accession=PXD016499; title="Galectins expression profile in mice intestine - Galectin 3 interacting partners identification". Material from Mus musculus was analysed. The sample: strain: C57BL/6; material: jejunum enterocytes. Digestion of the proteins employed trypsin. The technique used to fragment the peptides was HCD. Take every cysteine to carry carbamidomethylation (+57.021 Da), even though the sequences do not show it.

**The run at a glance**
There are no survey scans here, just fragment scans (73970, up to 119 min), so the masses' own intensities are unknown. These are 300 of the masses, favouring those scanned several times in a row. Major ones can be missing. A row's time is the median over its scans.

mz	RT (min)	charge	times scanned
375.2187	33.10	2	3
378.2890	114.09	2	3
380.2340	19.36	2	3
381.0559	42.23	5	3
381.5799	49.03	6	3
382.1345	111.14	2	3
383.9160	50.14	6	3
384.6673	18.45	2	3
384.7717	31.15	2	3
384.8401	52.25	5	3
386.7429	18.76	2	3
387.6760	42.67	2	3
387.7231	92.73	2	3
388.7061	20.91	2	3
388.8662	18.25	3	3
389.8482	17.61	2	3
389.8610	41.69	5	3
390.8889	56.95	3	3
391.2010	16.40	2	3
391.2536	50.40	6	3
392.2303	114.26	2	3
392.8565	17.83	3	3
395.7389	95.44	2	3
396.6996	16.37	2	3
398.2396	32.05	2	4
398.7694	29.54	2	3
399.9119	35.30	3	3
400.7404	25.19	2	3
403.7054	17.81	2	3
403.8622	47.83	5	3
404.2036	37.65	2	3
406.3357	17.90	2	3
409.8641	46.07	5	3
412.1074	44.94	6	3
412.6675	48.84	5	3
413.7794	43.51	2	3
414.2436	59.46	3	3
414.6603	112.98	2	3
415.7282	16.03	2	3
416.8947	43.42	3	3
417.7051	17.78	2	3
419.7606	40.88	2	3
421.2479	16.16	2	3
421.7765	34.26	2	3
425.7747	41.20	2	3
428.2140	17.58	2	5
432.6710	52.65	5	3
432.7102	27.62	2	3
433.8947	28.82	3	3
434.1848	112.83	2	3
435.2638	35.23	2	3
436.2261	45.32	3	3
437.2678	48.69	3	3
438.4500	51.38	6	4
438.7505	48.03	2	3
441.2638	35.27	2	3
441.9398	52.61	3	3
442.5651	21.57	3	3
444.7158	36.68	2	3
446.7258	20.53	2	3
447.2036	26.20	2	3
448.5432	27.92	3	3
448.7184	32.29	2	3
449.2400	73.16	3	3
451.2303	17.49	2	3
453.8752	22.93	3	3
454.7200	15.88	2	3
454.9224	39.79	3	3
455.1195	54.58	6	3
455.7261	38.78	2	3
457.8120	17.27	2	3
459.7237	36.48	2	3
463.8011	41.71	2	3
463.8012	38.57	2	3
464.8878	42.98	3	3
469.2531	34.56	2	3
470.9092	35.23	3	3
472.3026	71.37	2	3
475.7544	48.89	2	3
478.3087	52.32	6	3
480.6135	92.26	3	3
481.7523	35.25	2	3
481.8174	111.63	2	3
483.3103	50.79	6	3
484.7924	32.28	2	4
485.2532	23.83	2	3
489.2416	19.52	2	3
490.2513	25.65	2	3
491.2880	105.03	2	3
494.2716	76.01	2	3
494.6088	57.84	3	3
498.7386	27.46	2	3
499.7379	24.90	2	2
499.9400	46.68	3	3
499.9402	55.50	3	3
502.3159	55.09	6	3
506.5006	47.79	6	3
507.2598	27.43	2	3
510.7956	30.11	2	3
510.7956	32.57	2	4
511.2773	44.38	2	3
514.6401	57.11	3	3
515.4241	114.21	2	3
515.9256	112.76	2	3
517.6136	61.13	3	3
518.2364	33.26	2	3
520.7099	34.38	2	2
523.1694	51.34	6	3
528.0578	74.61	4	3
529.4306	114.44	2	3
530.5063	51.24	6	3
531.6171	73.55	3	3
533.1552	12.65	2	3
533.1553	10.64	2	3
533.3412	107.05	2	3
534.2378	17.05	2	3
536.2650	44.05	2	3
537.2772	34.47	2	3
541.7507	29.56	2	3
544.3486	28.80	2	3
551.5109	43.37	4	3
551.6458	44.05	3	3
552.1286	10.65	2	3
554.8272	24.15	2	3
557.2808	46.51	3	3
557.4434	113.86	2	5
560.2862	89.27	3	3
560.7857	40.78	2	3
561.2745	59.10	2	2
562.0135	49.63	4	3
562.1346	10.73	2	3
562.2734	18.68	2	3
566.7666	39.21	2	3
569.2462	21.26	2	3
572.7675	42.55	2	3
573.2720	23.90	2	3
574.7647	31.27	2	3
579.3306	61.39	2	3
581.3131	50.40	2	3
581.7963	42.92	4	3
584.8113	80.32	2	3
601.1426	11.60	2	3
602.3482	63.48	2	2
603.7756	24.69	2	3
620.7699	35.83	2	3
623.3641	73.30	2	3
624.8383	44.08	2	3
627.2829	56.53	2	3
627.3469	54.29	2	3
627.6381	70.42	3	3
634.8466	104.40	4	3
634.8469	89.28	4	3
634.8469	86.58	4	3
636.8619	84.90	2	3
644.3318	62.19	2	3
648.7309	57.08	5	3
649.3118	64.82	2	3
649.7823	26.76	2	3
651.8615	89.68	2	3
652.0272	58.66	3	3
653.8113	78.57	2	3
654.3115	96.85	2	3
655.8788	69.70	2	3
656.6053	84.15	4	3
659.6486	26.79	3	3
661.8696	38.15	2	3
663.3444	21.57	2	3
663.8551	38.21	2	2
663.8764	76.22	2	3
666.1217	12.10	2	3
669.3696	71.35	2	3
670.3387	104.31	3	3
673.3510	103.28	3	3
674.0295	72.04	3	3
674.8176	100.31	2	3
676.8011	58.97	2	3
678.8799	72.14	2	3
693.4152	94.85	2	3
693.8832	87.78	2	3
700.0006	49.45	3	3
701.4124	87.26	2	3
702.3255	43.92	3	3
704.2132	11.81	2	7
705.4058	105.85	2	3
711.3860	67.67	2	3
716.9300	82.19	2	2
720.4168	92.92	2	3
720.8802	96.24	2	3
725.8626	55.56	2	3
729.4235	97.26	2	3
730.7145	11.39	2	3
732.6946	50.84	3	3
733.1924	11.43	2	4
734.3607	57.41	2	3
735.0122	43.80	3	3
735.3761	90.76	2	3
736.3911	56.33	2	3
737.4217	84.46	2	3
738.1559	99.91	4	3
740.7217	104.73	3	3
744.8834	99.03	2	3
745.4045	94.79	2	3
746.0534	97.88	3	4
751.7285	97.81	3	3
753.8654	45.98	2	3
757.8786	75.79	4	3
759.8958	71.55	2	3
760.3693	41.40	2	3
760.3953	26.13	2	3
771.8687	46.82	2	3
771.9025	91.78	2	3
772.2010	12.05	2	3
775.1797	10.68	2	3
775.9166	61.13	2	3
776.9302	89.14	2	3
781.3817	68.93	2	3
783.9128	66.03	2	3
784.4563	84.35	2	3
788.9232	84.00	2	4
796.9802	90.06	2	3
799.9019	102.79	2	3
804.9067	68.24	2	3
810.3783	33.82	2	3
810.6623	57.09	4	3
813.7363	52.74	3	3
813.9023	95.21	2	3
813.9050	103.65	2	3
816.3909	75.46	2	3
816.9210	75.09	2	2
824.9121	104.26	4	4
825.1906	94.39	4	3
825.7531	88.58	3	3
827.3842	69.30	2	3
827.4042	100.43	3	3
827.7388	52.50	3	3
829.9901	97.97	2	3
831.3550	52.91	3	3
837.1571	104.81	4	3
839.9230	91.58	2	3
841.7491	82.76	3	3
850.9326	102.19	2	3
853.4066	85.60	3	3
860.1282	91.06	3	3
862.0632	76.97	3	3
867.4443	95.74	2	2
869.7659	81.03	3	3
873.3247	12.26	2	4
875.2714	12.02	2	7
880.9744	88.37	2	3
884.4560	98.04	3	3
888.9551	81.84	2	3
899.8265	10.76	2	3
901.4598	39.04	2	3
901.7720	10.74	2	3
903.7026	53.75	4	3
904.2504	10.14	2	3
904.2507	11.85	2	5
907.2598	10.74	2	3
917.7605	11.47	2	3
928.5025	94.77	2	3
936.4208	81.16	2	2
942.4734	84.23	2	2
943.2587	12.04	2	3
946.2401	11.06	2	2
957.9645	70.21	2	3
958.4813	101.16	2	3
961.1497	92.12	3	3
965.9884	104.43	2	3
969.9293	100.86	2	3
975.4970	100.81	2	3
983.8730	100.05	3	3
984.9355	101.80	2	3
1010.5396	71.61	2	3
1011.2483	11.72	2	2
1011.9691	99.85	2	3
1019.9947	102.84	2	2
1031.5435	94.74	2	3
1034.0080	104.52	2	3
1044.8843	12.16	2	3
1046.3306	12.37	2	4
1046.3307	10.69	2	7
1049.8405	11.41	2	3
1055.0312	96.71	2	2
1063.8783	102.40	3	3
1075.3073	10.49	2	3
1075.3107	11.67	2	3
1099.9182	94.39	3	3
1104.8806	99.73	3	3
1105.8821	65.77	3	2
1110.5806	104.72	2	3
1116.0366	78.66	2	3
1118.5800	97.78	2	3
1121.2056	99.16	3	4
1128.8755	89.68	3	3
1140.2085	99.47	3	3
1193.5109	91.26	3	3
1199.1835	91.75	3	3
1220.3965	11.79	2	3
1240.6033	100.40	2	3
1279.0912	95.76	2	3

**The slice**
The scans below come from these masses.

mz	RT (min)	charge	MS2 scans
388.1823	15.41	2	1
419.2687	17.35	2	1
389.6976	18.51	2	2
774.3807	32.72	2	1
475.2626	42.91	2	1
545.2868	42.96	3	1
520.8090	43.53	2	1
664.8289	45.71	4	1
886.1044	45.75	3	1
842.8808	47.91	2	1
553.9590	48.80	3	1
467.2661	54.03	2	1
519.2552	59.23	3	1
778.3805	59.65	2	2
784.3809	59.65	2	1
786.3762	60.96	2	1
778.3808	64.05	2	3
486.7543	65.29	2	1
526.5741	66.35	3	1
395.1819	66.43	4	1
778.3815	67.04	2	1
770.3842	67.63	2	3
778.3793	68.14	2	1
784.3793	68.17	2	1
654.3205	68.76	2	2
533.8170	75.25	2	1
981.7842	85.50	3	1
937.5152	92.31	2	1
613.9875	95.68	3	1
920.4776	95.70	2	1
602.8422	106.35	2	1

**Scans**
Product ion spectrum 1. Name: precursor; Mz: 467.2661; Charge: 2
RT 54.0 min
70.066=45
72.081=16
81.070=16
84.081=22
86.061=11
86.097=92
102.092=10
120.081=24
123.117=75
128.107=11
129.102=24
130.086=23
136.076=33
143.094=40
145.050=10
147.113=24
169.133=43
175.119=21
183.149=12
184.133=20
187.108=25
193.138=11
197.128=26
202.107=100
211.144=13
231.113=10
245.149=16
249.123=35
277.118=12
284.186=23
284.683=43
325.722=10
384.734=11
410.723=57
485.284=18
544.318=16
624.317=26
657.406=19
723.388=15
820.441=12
Fragment matches:
147.11	y1
624.32	y5
723.39	y6
820.44	y7
410.72	y7++
211.14	b2
129.10	y1-H2O
130.09	y1-NH3
183.15	a2
70.07	immonium P
72.08	immonium V
84.08	immonium K-NH3
86.10	immonium L/I
120.08	immonium F
Peptide call: IPVFQAMK
Certainty: 99%

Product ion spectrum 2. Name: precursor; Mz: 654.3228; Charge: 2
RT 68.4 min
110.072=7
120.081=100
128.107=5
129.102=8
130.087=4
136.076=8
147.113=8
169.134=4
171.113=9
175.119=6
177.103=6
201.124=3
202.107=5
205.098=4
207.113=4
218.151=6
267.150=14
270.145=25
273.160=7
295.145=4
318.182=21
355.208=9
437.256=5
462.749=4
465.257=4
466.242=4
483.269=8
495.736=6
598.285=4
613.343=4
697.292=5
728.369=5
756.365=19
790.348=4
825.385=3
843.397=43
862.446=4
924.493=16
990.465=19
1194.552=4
Fragment matches:
147.11	y1
218.15	y2
355.21	y3
483.27	y4
756.37	y7
843.40	y8
990.47	y9
495.74	y9++
1194.55	y11
171.11	b2
318.18	b3
825.39	b8
129.10	y1-H2O
130.09	y1-NH3
201.12	y2-NH3
465.26	y4-H2O
466.24	y4-NH3
177.10	internal-GF-CO
205.10	internal-GF
267.15	internal-FF-CO
295.15	internal-FF
110.07	immonium H
120.08	immonium F
Peptide call: LGFFSTGDQHAK
Certainty: 99%

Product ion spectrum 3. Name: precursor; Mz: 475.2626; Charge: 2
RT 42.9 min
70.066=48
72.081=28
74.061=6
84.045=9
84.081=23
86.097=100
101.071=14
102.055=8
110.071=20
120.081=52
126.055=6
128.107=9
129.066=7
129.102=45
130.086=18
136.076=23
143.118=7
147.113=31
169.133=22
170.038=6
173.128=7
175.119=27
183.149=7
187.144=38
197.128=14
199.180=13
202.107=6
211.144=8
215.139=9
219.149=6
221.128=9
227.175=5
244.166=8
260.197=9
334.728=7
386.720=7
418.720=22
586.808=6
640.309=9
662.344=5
Compared with scan 1, this peptide measures about 15.99 Da heavier. Shared peaks include scan 1's b2 and y1. Shifted by that mass, divided by the ion's charge: that scan's y5 to 640.31, y7++ to 418.72.
Fragment matches:
147.11	y1
640.31	y5
418.72	y7++
211.14	b2
129.10	y1-H2O
130.09	y1-NH3
386.72	y7-CH4SO++
183.15	a2
169.13	internal-PV-CO
197.13	internal-PV
70.07	immonium P
72.08	immonium V
84.05	immonium Q-NH3
84.08	immonium K-NH3
86.10	immonium L/I
101.07	immonium Q
120.08	immonium F
Peptide call: IPVFQAM[Oxidation]K
Certainty: 99%

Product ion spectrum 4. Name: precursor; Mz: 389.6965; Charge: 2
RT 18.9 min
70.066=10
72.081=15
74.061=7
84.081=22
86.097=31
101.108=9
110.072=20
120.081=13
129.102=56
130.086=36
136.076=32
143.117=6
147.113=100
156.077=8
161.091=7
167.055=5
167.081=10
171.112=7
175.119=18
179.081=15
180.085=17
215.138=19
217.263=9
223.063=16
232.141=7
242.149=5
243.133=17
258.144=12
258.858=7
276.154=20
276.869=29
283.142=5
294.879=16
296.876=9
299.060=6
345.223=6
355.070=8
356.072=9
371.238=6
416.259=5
Fragment matches:
175.12	y1
232.14	y2
345.22	y3
416.26	y4
86.10	immonium L/I
Peptide call: M[Oxidation]SQALGR
Certainty: 90%

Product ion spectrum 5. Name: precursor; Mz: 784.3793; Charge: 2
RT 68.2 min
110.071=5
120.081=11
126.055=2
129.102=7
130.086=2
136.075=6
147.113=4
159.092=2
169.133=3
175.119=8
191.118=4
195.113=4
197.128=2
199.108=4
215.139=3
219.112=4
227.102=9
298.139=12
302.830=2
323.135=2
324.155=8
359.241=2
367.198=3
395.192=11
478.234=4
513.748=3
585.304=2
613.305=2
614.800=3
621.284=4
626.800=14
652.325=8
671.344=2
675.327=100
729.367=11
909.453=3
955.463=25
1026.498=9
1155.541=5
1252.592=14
Fragment matches:
175.12	y1
729.37	y6
955.46	y8
478.23	y8++
1026.50	y9
513.75	y9++
1155.54	y10
1252.59	y11
626.80	y11++
675.33	y12++
219.11	b2
191.12	a2
195.11	internal-PP
199.11	internal-PE-CO
227.10	internal-PE
298.14	internal-PEA
324.16	internal-PPE
395.19	internal-APPE
621.28	internal-PPEAPE
120.08	immonium F
159.09	immonium W
Peptide call: FAPPEAPEPWS[Formyl]GVR
Certainty: 85%
Alternatives: something else 15%

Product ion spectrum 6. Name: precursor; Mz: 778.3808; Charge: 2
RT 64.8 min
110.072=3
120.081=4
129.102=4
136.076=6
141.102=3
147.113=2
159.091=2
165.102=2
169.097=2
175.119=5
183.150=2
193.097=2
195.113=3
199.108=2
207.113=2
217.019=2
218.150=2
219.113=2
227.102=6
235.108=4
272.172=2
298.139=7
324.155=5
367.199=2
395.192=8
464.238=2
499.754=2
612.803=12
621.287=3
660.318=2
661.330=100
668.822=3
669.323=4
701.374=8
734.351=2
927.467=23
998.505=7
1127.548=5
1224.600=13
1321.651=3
Fragment matches: no assignments
Peptide call: no confident match

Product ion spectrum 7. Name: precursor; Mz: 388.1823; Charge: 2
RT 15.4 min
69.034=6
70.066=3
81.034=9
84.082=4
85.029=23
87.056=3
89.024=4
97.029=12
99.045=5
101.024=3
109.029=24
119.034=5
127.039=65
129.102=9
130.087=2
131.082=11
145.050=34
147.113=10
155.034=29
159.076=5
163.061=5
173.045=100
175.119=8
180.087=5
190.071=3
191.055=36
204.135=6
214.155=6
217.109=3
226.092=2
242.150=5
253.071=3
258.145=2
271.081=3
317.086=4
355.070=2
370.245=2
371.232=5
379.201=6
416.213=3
Fragment matches:
147.11	y1
204.14	y2
416.21	y4
159.08	b2
129.10	y1-H2O
130.09	y1-NH3
131.08	a2
70.07	immonium P
84.08	immonium K-NH3
87.06	immonium N
Peptide call: SANSPDGK
Certainty: 90%

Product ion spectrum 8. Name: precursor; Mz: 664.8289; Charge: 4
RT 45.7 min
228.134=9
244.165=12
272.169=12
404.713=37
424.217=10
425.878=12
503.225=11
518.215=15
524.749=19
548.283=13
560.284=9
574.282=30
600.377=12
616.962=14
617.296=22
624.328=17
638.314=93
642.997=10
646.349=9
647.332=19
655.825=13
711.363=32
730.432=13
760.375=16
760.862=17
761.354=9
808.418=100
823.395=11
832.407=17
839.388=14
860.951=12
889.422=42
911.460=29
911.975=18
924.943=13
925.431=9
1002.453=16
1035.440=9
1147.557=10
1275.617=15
Fragment matches:
424.22	y3
624.33	y5
711.36	y6
808.42	y7
404.71	y7++
548.28	b4
524.75	b8++
1147.56	b9
574.28	b9++
1275.62	b10
638.31	b10++
425.88	b10+++
760.38	b12++
832.41	b14++
889.42	b15++
924.94	b16++
616.96	b16+++
823.40	b14-H2O++
228.13	internal-VQ
503.23	internal-PFSGN
617.30	b16+++ iso1
Peptide call: RYEVPHEHVQPFSGNAPSSLNYK
Certainty: 99%

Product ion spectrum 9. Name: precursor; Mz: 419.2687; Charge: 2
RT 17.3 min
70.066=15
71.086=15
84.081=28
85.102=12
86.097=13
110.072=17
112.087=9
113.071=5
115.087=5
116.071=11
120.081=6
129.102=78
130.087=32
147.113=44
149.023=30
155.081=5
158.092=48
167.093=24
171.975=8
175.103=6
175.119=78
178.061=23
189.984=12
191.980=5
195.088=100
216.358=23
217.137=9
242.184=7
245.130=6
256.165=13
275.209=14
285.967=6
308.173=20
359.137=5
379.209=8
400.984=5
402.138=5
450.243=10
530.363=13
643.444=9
Fragment matches:
147.11	y1
275.21	y2
530.36	y5
643.44	y6
195.09	b2
308.17	b3
379.21	b4
450.24	b5
129.10	y1-H2O
130.09	y1-NH3
167.09	a2
256.17	internal-IAA
84.08	immonium K-NH3
86.10	immonium L/I
110.07	immonium H
Peptide call: GHIAALKK
Certainty: 99%

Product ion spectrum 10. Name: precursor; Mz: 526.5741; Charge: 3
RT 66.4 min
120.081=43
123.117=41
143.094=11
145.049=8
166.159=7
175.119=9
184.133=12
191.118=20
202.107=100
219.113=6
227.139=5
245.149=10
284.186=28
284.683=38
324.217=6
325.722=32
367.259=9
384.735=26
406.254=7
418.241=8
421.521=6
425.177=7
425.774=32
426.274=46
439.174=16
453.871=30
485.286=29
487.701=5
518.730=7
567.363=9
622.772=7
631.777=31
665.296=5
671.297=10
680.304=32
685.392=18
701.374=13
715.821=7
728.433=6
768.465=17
Fragment matches:
175.12	y1
418.24	y4
701.37	y6
631.78	y11++
421.52	y11+++
680.30	y12++
453.87	y12+++
715.82	y13++
219.11	b2
622.77	y11-H2O++
671.30	y12-H2O++
191.12	a2
120.08	immonium F
Peptide call: FAPPEAPEPWSGVR + a calcium ion in place of two protons (+37.947 Da) (site open)
Certainty: 40%
Alternatives: something else 60%

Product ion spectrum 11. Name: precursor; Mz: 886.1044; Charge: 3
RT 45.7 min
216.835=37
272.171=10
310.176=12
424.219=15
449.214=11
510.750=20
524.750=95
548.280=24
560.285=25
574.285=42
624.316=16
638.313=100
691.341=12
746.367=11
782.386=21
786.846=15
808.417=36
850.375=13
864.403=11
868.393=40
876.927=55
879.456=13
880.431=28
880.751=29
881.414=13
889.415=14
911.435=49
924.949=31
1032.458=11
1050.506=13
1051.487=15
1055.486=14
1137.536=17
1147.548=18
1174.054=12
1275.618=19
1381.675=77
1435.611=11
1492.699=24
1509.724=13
Same neutral mass as scan 8, at another charge and at about the same time. Recurring here: that scan's b9, b9++, b10, b10++, b15++, b16++, y3 and y7.
Fragment matches:
310.18	y2
424.22	y3
808.42	y7
879.46	y8
1050.51	y10
1137.54	y11
1381.68	y13
691.34	y13++
1509.72	y14
449.21	b3
548.28	b4
782.39	b6
911.44	b7
524.75	b8++
1147.55	b9
574.29	b9++
1275.62	b10
638.31	b10++
889.42	b15++
924.95	b16++
1174.05	b21++
560.29	y11-H2O++
1492.70	y14-NH3
746.37	y14-H2O++
1051.49	b19-H2O++
880.43	prec-NH3+++
Peptide call: RYEVPHEHVQPFSGNAPSSLNYK
Certainty: 99%

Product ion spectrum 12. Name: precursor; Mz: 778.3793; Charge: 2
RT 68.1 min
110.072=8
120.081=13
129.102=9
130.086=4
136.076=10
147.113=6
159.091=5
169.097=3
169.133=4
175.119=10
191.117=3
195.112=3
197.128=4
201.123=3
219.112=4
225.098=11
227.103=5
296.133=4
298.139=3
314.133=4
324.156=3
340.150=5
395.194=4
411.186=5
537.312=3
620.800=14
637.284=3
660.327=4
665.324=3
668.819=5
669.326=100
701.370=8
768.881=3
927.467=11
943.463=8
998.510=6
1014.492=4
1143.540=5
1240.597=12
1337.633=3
Compared with scan 5, the neutral mass is about 12.00 Da lighter. Recurring here: that scan's b2 and y1. Moved by the same mass, divided by the ion's charge: that scan's y8 to 943.46, y9 to 1014.49, y10 to 1143.54, y11 to 1240.60, y11++ to 620.80.
Fragment matches:
175.12	y1
701.37	y6
943.46	y8
1014.49	y9
1143.54	y10
1240.60	y11
620.80	y11++
1337.63	y12
669.33	y12++
219.11	b2
660.33	y12-H2O++
191.12	a2
169.10	internal-AP
195.11	internal-PP
227.10	internal-PE
298.14	internal-PEA
314.13	internal-EAP[Oxidation]
324.16	internal-PPE
340.15	internal-P[Oxidation]EP
395.19	internal-APPE
411.19	internal-PEAP[Oxidation]
637.28	internal-PPEAP[Oxidation]E
120.08	immonium F
159.09	immonium W
Peptide call: FAPPEAP[Oxidation]EPWSGVR
Certainty: 60%
Alternatives: something else 40%

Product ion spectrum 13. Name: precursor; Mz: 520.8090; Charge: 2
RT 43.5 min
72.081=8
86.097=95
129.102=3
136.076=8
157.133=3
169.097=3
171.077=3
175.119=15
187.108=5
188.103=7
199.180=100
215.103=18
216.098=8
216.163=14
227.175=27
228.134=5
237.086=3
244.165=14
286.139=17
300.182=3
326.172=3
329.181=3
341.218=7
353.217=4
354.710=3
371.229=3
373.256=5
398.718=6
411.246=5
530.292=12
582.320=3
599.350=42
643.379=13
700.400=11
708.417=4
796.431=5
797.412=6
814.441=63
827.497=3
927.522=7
Fragment matches:
175.12	y1
373.26	y3
599.35	y5
300.18	y5++
700.40	y6
814.44	y7
927.52	y8
227.18	b2
341.22	b3
582.32	y5-NH3
796.43	y7-H2O
797.41	y7-NH3
398.72	y7-H2O++
199.18	a2
188.10	internal-NT-CO
216.10	internal-NT
228.13	internal-IN
326.17	internal-PEV
329.18	internal-INT
72.08	immonium V
86.10	immonium L/I
Peptide call: IINTPEVVR
Certainty: 99%

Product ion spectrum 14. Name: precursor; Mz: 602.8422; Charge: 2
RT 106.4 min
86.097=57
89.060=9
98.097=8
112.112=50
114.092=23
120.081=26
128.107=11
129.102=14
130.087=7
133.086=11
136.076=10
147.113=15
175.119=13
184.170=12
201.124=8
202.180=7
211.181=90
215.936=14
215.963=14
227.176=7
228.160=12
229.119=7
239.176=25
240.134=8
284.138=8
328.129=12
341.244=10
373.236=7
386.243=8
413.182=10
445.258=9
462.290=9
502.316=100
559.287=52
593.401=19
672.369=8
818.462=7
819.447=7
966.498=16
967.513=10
Fragment matches:
147.11	y1
559.29	y4
672.37	y5
819.45	y6
966.50	y7
239.18	b2
386.24	b3
129.10	y1-H2O
130.09	y1-NH3
98.10	a1
211.18	a2
284.14	internal-PW
413.18	internal-PWE
86.10	immonium L/I
120.08	immonium F
Peptide call: [Delta:H(2)C(2)]-VIFFLPWEK
Certainty: 85%
Alternatives: something else 15%

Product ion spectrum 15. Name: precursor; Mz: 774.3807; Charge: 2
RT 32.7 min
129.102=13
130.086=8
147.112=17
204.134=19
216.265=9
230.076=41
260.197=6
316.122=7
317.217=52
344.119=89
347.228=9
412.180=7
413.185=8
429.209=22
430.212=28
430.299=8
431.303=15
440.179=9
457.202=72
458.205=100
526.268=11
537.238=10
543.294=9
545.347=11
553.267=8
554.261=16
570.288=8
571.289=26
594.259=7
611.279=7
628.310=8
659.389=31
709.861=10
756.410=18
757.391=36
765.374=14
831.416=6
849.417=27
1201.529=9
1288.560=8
Fragment matches:
147.11	y1
260.20	y2
347.23	y3
709.86	y12++
1201.53	b10
1288.56	b11
129.10	y1-H2O
130.09	y1-NH3
765.37	prec-H2O++
Peptide call: ELRDEEQTAESIK
Certainty: 90%

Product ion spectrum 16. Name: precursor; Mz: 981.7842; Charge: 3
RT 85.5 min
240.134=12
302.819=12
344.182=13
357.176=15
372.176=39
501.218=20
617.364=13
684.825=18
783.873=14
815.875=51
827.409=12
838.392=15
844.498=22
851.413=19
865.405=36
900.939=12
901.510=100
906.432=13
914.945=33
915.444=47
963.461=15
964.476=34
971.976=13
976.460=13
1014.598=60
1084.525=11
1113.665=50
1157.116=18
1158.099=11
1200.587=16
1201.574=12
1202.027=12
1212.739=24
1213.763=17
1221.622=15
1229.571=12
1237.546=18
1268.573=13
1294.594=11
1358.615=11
Fragment matches:
827.41	y7
1268.57	y10
1202.03	y20++
1237.55	y21++
357.18	b3
Peptide call: VEQIAAIAQELNELDYYDSHNVNTR + a calcium ion in place of two protons (+37.947 Da) (site open)
Certainty: 40%
Alternatives: something else 60%

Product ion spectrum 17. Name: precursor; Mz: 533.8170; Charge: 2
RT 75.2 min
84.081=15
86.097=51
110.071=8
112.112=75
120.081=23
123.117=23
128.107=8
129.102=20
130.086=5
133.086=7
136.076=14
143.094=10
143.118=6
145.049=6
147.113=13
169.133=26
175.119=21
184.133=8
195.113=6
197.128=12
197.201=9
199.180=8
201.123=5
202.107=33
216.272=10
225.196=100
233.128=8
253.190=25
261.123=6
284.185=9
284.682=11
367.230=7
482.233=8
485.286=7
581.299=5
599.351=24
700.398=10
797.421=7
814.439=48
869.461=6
Relative to scan 13, this peptide measures about 26.02 Da heavier. Shared peaks include scan 13's y1, y5, y6 and y7. Moved by the same mass: scan 13's b2 to 253.19, b3 to 367.23.
Fragment matches:
175.12	y1
599.35	y5
700.40	y6
814.44	y7
253.19	b2
367.23	b3
112.11	a1
225.20	a2
86.10	immonium L/I
Peptide call: [Delta:H(2)C(2)]-IINTPEVVR
Certainty: 75%
Alternatives: something else 25%

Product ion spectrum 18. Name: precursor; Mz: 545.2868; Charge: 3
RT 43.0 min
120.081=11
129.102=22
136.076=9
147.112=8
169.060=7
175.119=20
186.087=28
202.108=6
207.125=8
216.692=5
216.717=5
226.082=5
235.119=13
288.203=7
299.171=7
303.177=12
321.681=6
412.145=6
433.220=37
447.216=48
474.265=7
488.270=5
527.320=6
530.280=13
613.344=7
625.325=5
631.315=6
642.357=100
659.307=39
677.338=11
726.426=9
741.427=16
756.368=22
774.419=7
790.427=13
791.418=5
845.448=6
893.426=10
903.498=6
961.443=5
Fragment matches:
175.12	y1
303.18	y2
642.36	y5
321.68	y5++
741.43	y6
488.27	y8++
756.37	b6
893.43	b7
447.22	b7++
625.33	y5-NH3
207.13	internal-PH-CO
235.12	internal-PH
120.08	immonium F
Peptide call: RFPEEPHVPLEQR
Certainty: 99%

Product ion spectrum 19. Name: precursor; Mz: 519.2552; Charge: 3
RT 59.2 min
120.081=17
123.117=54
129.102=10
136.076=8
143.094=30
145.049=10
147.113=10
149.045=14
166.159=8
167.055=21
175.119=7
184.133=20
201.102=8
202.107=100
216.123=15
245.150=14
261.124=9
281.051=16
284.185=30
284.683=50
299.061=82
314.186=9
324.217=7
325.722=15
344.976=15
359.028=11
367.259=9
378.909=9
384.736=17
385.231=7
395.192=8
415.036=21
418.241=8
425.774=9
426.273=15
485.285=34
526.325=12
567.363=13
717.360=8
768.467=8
Fragment matches:
175.12	y1
418.24	y4
717.36	y6
314.19	y3-NH3
201.10	b2-H2O
120.08	immonium F
Peptide call: FAPPEAPEPW[Oxidation]SGVR
Certainty: 30%
Alternatives: FAPPEAPEP[Oxidation]WSGVR 5%; something else 65%
Too few site-determining ions to place the modification firmly.

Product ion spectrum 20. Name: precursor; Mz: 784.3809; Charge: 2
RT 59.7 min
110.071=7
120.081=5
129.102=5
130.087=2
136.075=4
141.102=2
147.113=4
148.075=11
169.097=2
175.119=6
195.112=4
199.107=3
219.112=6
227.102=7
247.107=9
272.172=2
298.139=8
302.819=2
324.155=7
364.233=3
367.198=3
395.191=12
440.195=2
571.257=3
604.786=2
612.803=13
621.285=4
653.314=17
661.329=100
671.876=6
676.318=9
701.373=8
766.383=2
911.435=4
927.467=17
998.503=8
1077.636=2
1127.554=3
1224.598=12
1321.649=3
Fragment matches:
175.12	y1
701.37	y6
927.47	y8
998.50	y9
1127.55	y10
1224.60	y11
612.80	y11++
1321.65	y12
661.33	y12++
247.11	b2
148.08	a1
219.11	a2
141.10	internal-AP-CO
169.10	internal-AP
195.11	internal-PP
199.11	internal-PE-CO
227.10	internal-PE
298.14	internal-PEA
324.16	internal-PPE
395.19	internal-APPE
621.29	internal-PPEAPE
120.08	immonium F
Peptide call: [Formyl]-FAPPEAPEPWSGVR
Certainty: 85%
Alternatives: something else 15%

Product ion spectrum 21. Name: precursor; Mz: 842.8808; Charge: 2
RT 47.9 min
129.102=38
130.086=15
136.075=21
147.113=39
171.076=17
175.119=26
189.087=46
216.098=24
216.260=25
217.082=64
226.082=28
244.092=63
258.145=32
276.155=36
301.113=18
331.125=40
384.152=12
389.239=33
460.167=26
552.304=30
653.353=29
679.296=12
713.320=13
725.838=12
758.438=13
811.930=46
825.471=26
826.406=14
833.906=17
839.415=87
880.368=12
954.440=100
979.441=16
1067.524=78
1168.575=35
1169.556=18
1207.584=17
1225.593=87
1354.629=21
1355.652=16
Fragment matches:
147.11	y1
276.16	y2
389.24	y3
552.30	y4
653.35	y5
839.42	y7
954.44	y8
1067.52	y9
1168.58	y10
1225.59	y11
1354.63	y12
217.08	b2
331.13	b3
460.17	b4
129.10	y1-H2O
130.09	y1-NH3
258.15	y2-H2O
1207.58	y11-H2O
725.84	y13-H2O++
189.09	a2
216.10	internal-EN-CO
226.08	internal-EN-H2O
244.09	internal-EN
301.11	internal-NEG
136.08	immonium Y
Peptide call: SENEGTLDGETYIEK
Certainty: 99%

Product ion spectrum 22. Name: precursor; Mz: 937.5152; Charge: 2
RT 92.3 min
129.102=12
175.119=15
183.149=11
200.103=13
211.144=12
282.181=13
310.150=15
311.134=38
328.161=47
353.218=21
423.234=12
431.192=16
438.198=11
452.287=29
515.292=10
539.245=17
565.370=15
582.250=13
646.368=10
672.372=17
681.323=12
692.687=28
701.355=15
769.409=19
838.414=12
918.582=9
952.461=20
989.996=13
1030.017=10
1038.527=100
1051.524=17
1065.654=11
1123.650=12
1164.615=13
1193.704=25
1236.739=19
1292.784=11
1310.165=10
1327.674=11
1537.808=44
Fragment matches:
175.12	y1
918.58	y7
1065.65	y8
1193.70	y9
1292.78	y10
582.25	b5
681.32	b6
1051.52	b9-H2O
1164.62	b10-H2O
1327.67	b11-H2O
Peptide call: LTDDHVQFLIYQILR
Certainty: 90%

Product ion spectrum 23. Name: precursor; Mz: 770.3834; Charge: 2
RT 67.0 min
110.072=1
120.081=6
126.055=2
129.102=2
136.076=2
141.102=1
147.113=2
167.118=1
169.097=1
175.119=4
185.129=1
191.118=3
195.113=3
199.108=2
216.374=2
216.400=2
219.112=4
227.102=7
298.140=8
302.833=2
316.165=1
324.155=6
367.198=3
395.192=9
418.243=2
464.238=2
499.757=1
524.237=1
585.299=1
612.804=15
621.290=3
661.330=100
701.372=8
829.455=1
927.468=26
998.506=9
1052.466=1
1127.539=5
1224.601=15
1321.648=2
Compared with scan 5, the neutral mass is about 27.99 Da lighter. Shared peaks include that scan's b2 and y1. Shifted by that mass, divided by the ion's charge: that scan's y6 to 701.37, y8 to 927.47, y8++ to 464.24, y9 to 998.51, y9++ to 499.76.
Fragment matches:
175.12	y1
418.24	y4
701.37	y6
927.47	y8
464.24	y8++
998.51	y9
499.76	y9++
1127.54	y10
1224.60	y11
612.80	y11++
1321.65	y12
661.33	y12++
219.11	b2
316.17	b3
191.12	a2
141.10	internal-AP-CO
167.12	internal-PP-CO
169.10	internal-AP
195.11	internal-PP
199.11	internal-PE-CO
227.10	internal-PE
298.14	internal-PEA
324.16	internal-PPE
395.19	internal-APPE
524.24	internal-PEAPE
621.29	internal-PPEAPE
120.08	immonium F
Peptide call: FAPPEAPEPWSGVR
Certainty: 99%

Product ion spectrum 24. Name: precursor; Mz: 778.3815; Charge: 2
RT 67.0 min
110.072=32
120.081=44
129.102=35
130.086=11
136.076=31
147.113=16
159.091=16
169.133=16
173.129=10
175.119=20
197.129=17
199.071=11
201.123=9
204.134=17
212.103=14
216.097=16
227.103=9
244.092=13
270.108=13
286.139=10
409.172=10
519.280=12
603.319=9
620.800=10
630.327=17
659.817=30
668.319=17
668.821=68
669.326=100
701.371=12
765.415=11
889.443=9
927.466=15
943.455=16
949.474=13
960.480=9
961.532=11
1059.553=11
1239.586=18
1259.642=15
Fragment matches:
175.12	y1
701.37	y6
927.47	y8
620.80	y11++
669.33	y12++
120.08	immonium F
159.09	immonium W
Peptide call: FAPP[Oxidation]EAPEPWSGVR
Certainty: 25%
Alternatives: FAPPEAP[Oxidation]EPWSGVR 10%; something else 65%
Too few site-determining ions to place the modification firmly.

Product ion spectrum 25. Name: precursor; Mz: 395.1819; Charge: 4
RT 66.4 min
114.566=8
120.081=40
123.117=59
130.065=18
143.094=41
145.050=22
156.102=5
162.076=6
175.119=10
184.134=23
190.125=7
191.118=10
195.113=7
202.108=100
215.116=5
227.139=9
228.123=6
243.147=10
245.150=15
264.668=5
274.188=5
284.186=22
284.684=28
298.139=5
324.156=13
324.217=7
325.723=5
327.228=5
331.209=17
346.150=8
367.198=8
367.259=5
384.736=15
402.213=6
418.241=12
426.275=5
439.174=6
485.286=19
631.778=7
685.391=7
Fragment matches:
175.12	y1
274.19	y2
331.21	y3
418.24	y4
631.78	y11++
191.12	a2
120.08	immonium F
Peptide call: FAPPEAPEPWSGVR with a calcium ion in place of two protons (+37.947 Da); the site is not settled
Certainty: 40%
Alternatives: something else 60%

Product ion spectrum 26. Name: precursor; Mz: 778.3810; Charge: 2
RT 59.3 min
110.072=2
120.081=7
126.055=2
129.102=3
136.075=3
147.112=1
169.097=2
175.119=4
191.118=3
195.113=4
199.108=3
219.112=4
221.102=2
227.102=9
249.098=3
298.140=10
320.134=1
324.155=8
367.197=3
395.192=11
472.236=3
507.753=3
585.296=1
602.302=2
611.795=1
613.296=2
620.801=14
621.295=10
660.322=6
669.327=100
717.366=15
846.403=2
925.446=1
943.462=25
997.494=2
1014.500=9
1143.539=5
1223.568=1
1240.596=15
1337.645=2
Against scan 23, the neutral mass is about 16.00 Da heavier. The peaks in common include that scan's b2 and y1. Shifted by that mass, divided by the ion's charge: that scan's y6 to 717.37, y8 to 943.46, y8++ to 472.24, y9 to 1014.50, y9++ to 507.75.
Fragment matches:
175.12	y1
717.37	y6
846.40	y7
943.46	y8
472.24	y8++
1014.50	y9
507.75	y9++
1143.54	y10
1240.60	y11
620.80	y11++
1337.65	y12
669.33	y12++
219.11	b2
613.30	b6
602.30	y5-H2O
925.45	y8-H2O
1223.57	y11-NH3
611.80	y11-H2O++
660.32	y12-H2O++
191.12	a2
169.10	internal-AP
195.11	internal-PP
199.11	internal-PE-CO
227.10	internal-PE
298.14	internal-PEA
324.16	internal-PPE
395.19	internal-APPE
120.08	immonium F
Peptide call: FAPPEAPEPW[Oxidation]SGVR
Certainty: 65%
Alternatives: FAPPEAPEP[Oxidation]WSGVR 5%; something else 30%
Too few site-determining ions to place the modification firmly.

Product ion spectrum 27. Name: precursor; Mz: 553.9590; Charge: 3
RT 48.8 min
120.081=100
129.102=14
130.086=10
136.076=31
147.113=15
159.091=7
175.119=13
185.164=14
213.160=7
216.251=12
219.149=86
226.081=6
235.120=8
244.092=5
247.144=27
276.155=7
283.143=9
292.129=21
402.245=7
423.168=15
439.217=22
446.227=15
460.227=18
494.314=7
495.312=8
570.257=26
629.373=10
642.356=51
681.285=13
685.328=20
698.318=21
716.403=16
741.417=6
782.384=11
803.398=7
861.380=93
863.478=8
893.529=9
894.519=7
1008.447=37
Fragment matches:
175.12	y1
642.36	y5
741.42	y6
685.33	b5
782.38	b6
460.23	b7++
120.08	immonium F
Peptide call: [Delta:H(2)C(2)]-RFPEEPHVPLEQR
Certainty: 30%
Alternatives: something else 70%

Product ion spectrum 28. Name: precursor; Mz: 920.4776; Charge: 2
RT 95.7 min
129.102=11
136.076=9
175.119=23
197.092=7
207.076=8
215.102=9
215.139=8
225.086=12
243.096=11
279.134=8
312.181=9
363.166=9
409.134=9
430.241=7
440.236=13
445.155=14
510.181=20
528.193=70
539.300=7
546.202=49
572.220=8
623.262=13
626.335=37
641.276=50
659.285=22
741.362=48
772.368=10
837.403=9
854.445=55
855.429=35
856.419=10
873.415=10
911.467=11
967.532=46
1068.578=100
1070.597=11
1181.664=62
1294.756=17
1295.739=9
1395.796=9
Fragment matches:
175.12	y1
312.18	y2
440.24	y3
539.30	y4
626.34	y5
741.36	y6
854.45	y7
967.53	y8
1068.58	y9
1181.66	y10
1294.76	y11
1395.80	y12
243.10	b2
445.16	b4
546.20	b5
659.29	b6
772.37	b7
873.42	b8
225.09	b2-H2O
528.19	b5-H2O
641.28	b6-H2O
215.10	a2
911.47	prec-H2O++
215.14	internal-TL
Peptide call: [Acetyl]-EASDTLLTLLDSVQHR
Certainty: 85%
Alternatives: something else 15%

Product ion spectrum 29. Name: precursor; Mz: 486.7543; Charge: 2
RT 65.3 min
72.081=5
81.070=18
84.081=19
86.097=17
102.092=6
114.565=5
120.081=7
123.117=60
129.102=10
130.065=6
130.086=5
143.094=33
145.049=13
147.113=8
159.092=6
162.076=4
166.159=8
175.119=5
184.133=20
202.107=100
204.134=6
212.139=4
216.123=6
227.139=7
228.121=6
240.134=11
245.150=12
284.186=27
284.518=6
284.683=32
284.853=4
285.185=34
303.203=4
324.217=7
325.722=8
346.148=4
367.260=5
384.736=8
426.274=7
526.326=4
Fragment matches:
147.11	y1
240.13	b2
129.10	y1-H2O
130.09	y1-NH3
212.14	a2
84.08	immonium K-NH3
86.10	immonium L/I
Peptide call: [Gln->pyro-Glu]-QKIEDQTK
Certainty: 90%

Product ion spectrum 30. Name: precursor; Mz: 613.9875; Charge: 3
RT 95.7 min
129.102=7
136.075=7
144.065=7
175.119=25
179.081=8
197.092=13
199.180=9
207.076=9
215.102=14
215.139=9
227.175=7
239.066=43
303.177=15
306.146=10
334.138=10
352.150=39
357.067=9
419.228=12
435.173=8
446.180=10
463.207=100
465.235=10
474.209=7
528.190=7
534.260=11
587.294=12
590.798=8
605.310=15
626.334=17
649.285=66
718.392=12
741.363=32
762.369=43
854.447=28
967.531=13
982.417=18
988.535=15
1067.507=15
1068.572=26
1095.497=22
Fragment matches:
175.12	y1
626.33	y5
741.36	y6
854.45	y7
967.53	y8
1068.57	y9
528.19	b5-H2O
144.07	a1
215.10	a2
Peptide call: [Acetyl]-EASDTLLTLLDSVQHR
Certainty: 25%
Alternatives: something else 75%

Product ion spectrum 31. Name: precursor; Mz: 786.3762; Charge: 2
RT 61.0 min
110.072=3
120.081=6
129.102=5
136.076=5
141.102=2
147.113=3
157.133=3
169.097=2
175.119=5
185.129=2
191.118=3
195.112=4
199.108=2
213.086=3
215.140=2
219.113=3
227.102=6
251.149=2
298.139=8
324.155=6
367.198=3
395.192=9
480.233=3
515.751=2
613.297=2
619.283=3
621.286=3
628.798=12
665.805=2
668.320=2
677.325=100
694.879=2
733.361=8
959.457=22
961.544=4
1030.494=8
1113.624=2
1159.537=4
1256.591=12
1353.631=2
Against scan 23, the neutral mass is about 31.99 Da heavier. The peaks in common include scan 23's b2 and y1. Moved by the same mass, divided by the ion's charge: that scan's y6 to 733.36, y8 to 959.46, y8++ to 480.23, y9 to 1030.49, y9++ to 515.75.
Fragment matches:
175.12	y1
733.36	y6
959.46	y8
480.23	y8++
1030.49	y9
515.75	y9++
1159.54	y10
1256.59	y11
628.80	y11++
1353.63	y12
677.33	y12++
219.11	b2
613.30	b6
619.28	y5-NH3
668.32	y12-H2O++
191.12	a2
141.10	internal-AP-CO
169.10	internal-AP
195.11	internal-PP
199.11	internal-PE-CO
227.10	internal-PE
298.14	internal-PEA
324.16	internal-PPE
395.19	internal-APPE
621.29	internal-PPEAPE
120.08	immonium F
Peptide call: FAPPEAPEPW[Dioxidation]SGVR
Certainty: 85%
Alternatives: something else 15%

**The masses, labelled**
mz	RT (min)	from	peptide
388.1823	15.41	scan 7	SANSPDGK
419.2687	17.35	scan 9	GHIAALKK
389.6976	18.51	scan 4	M[Oxidation]SQALGR
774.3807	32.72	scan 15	ELRDEEQTAESIK
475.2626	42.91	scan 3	IPVFQAM[Oxidation]K
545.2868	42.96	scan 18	RFPEEPHVPLEQR
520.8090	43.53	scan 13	IINTPEVVR
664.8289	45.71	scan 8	RYEVPHEHVQPFSGNAPSSLNYK
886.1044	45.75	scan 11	RYEVPHEHVQPFSGNAPSSLNYK
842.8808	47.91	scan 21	SENEGTLDGETYIEK
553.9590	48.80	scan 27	[Delta:H(2)C(2)]-RFPEEPHVPLEQR (only a guess)
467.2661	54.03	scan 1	IPVFQAMK
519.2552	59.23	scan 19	FAPPEAPEPW[Oxidation]SGVR (only a guess)
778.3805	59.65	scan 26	FAPPEAPEPW[Oxidation]SGVR (uncertain)
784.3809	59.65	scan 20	[Formyl]-FAPPEAPEPWSGVR
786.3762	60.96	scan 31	FAPPEAPEPW[Dioxidation]SGVR
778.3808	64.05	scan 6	unlabelled
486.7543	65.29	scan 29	[Gln->pyro-Glu]-QKIEDQTK
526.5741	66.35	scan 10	FAPPEAPEPWSGVR plus a calcium ion in place of two protons (+37.947 Da), site not determined (only a guess)
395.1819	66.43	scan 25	FAPPEAPEPWSGVR and a calcium ion in place of two protons (+37.947 Da), position not fixed by the fragments (only a guess)
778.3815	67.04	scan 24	FAPP[Oxidation]EAPEPWSGVR (only a guess)
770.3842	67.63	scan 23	FAPPEAPEPWSGVR
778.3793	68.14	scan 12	FAPPEAP[Oxidation]EPWSGVR (uncertain)
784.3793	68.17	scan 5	FAPPEAPEPWS[Formyl]GVR
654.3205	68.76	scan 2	LGFFSTGDQHAK
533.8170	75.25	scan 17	[Delta:H(2)C(2)]-IINTPEVVR (uncertain)
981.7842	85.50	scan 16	VEQIAAIAQELNELDYYDSHNVNTR with a calcium ion in place of two protons (+37.947 Da) (unlocalised) (only a guess)
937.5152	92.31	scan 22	LTDDHVQFLIYQILR
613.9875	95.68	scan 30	[Acetyl]-EASDTLLTLLDSVQHR (only a guess)
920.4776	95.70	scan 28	[Acetyl]-EASDTLLTLLDSVQHR
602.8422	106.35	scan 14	[Delta:H(2)C(2)]-VIFFLPWEK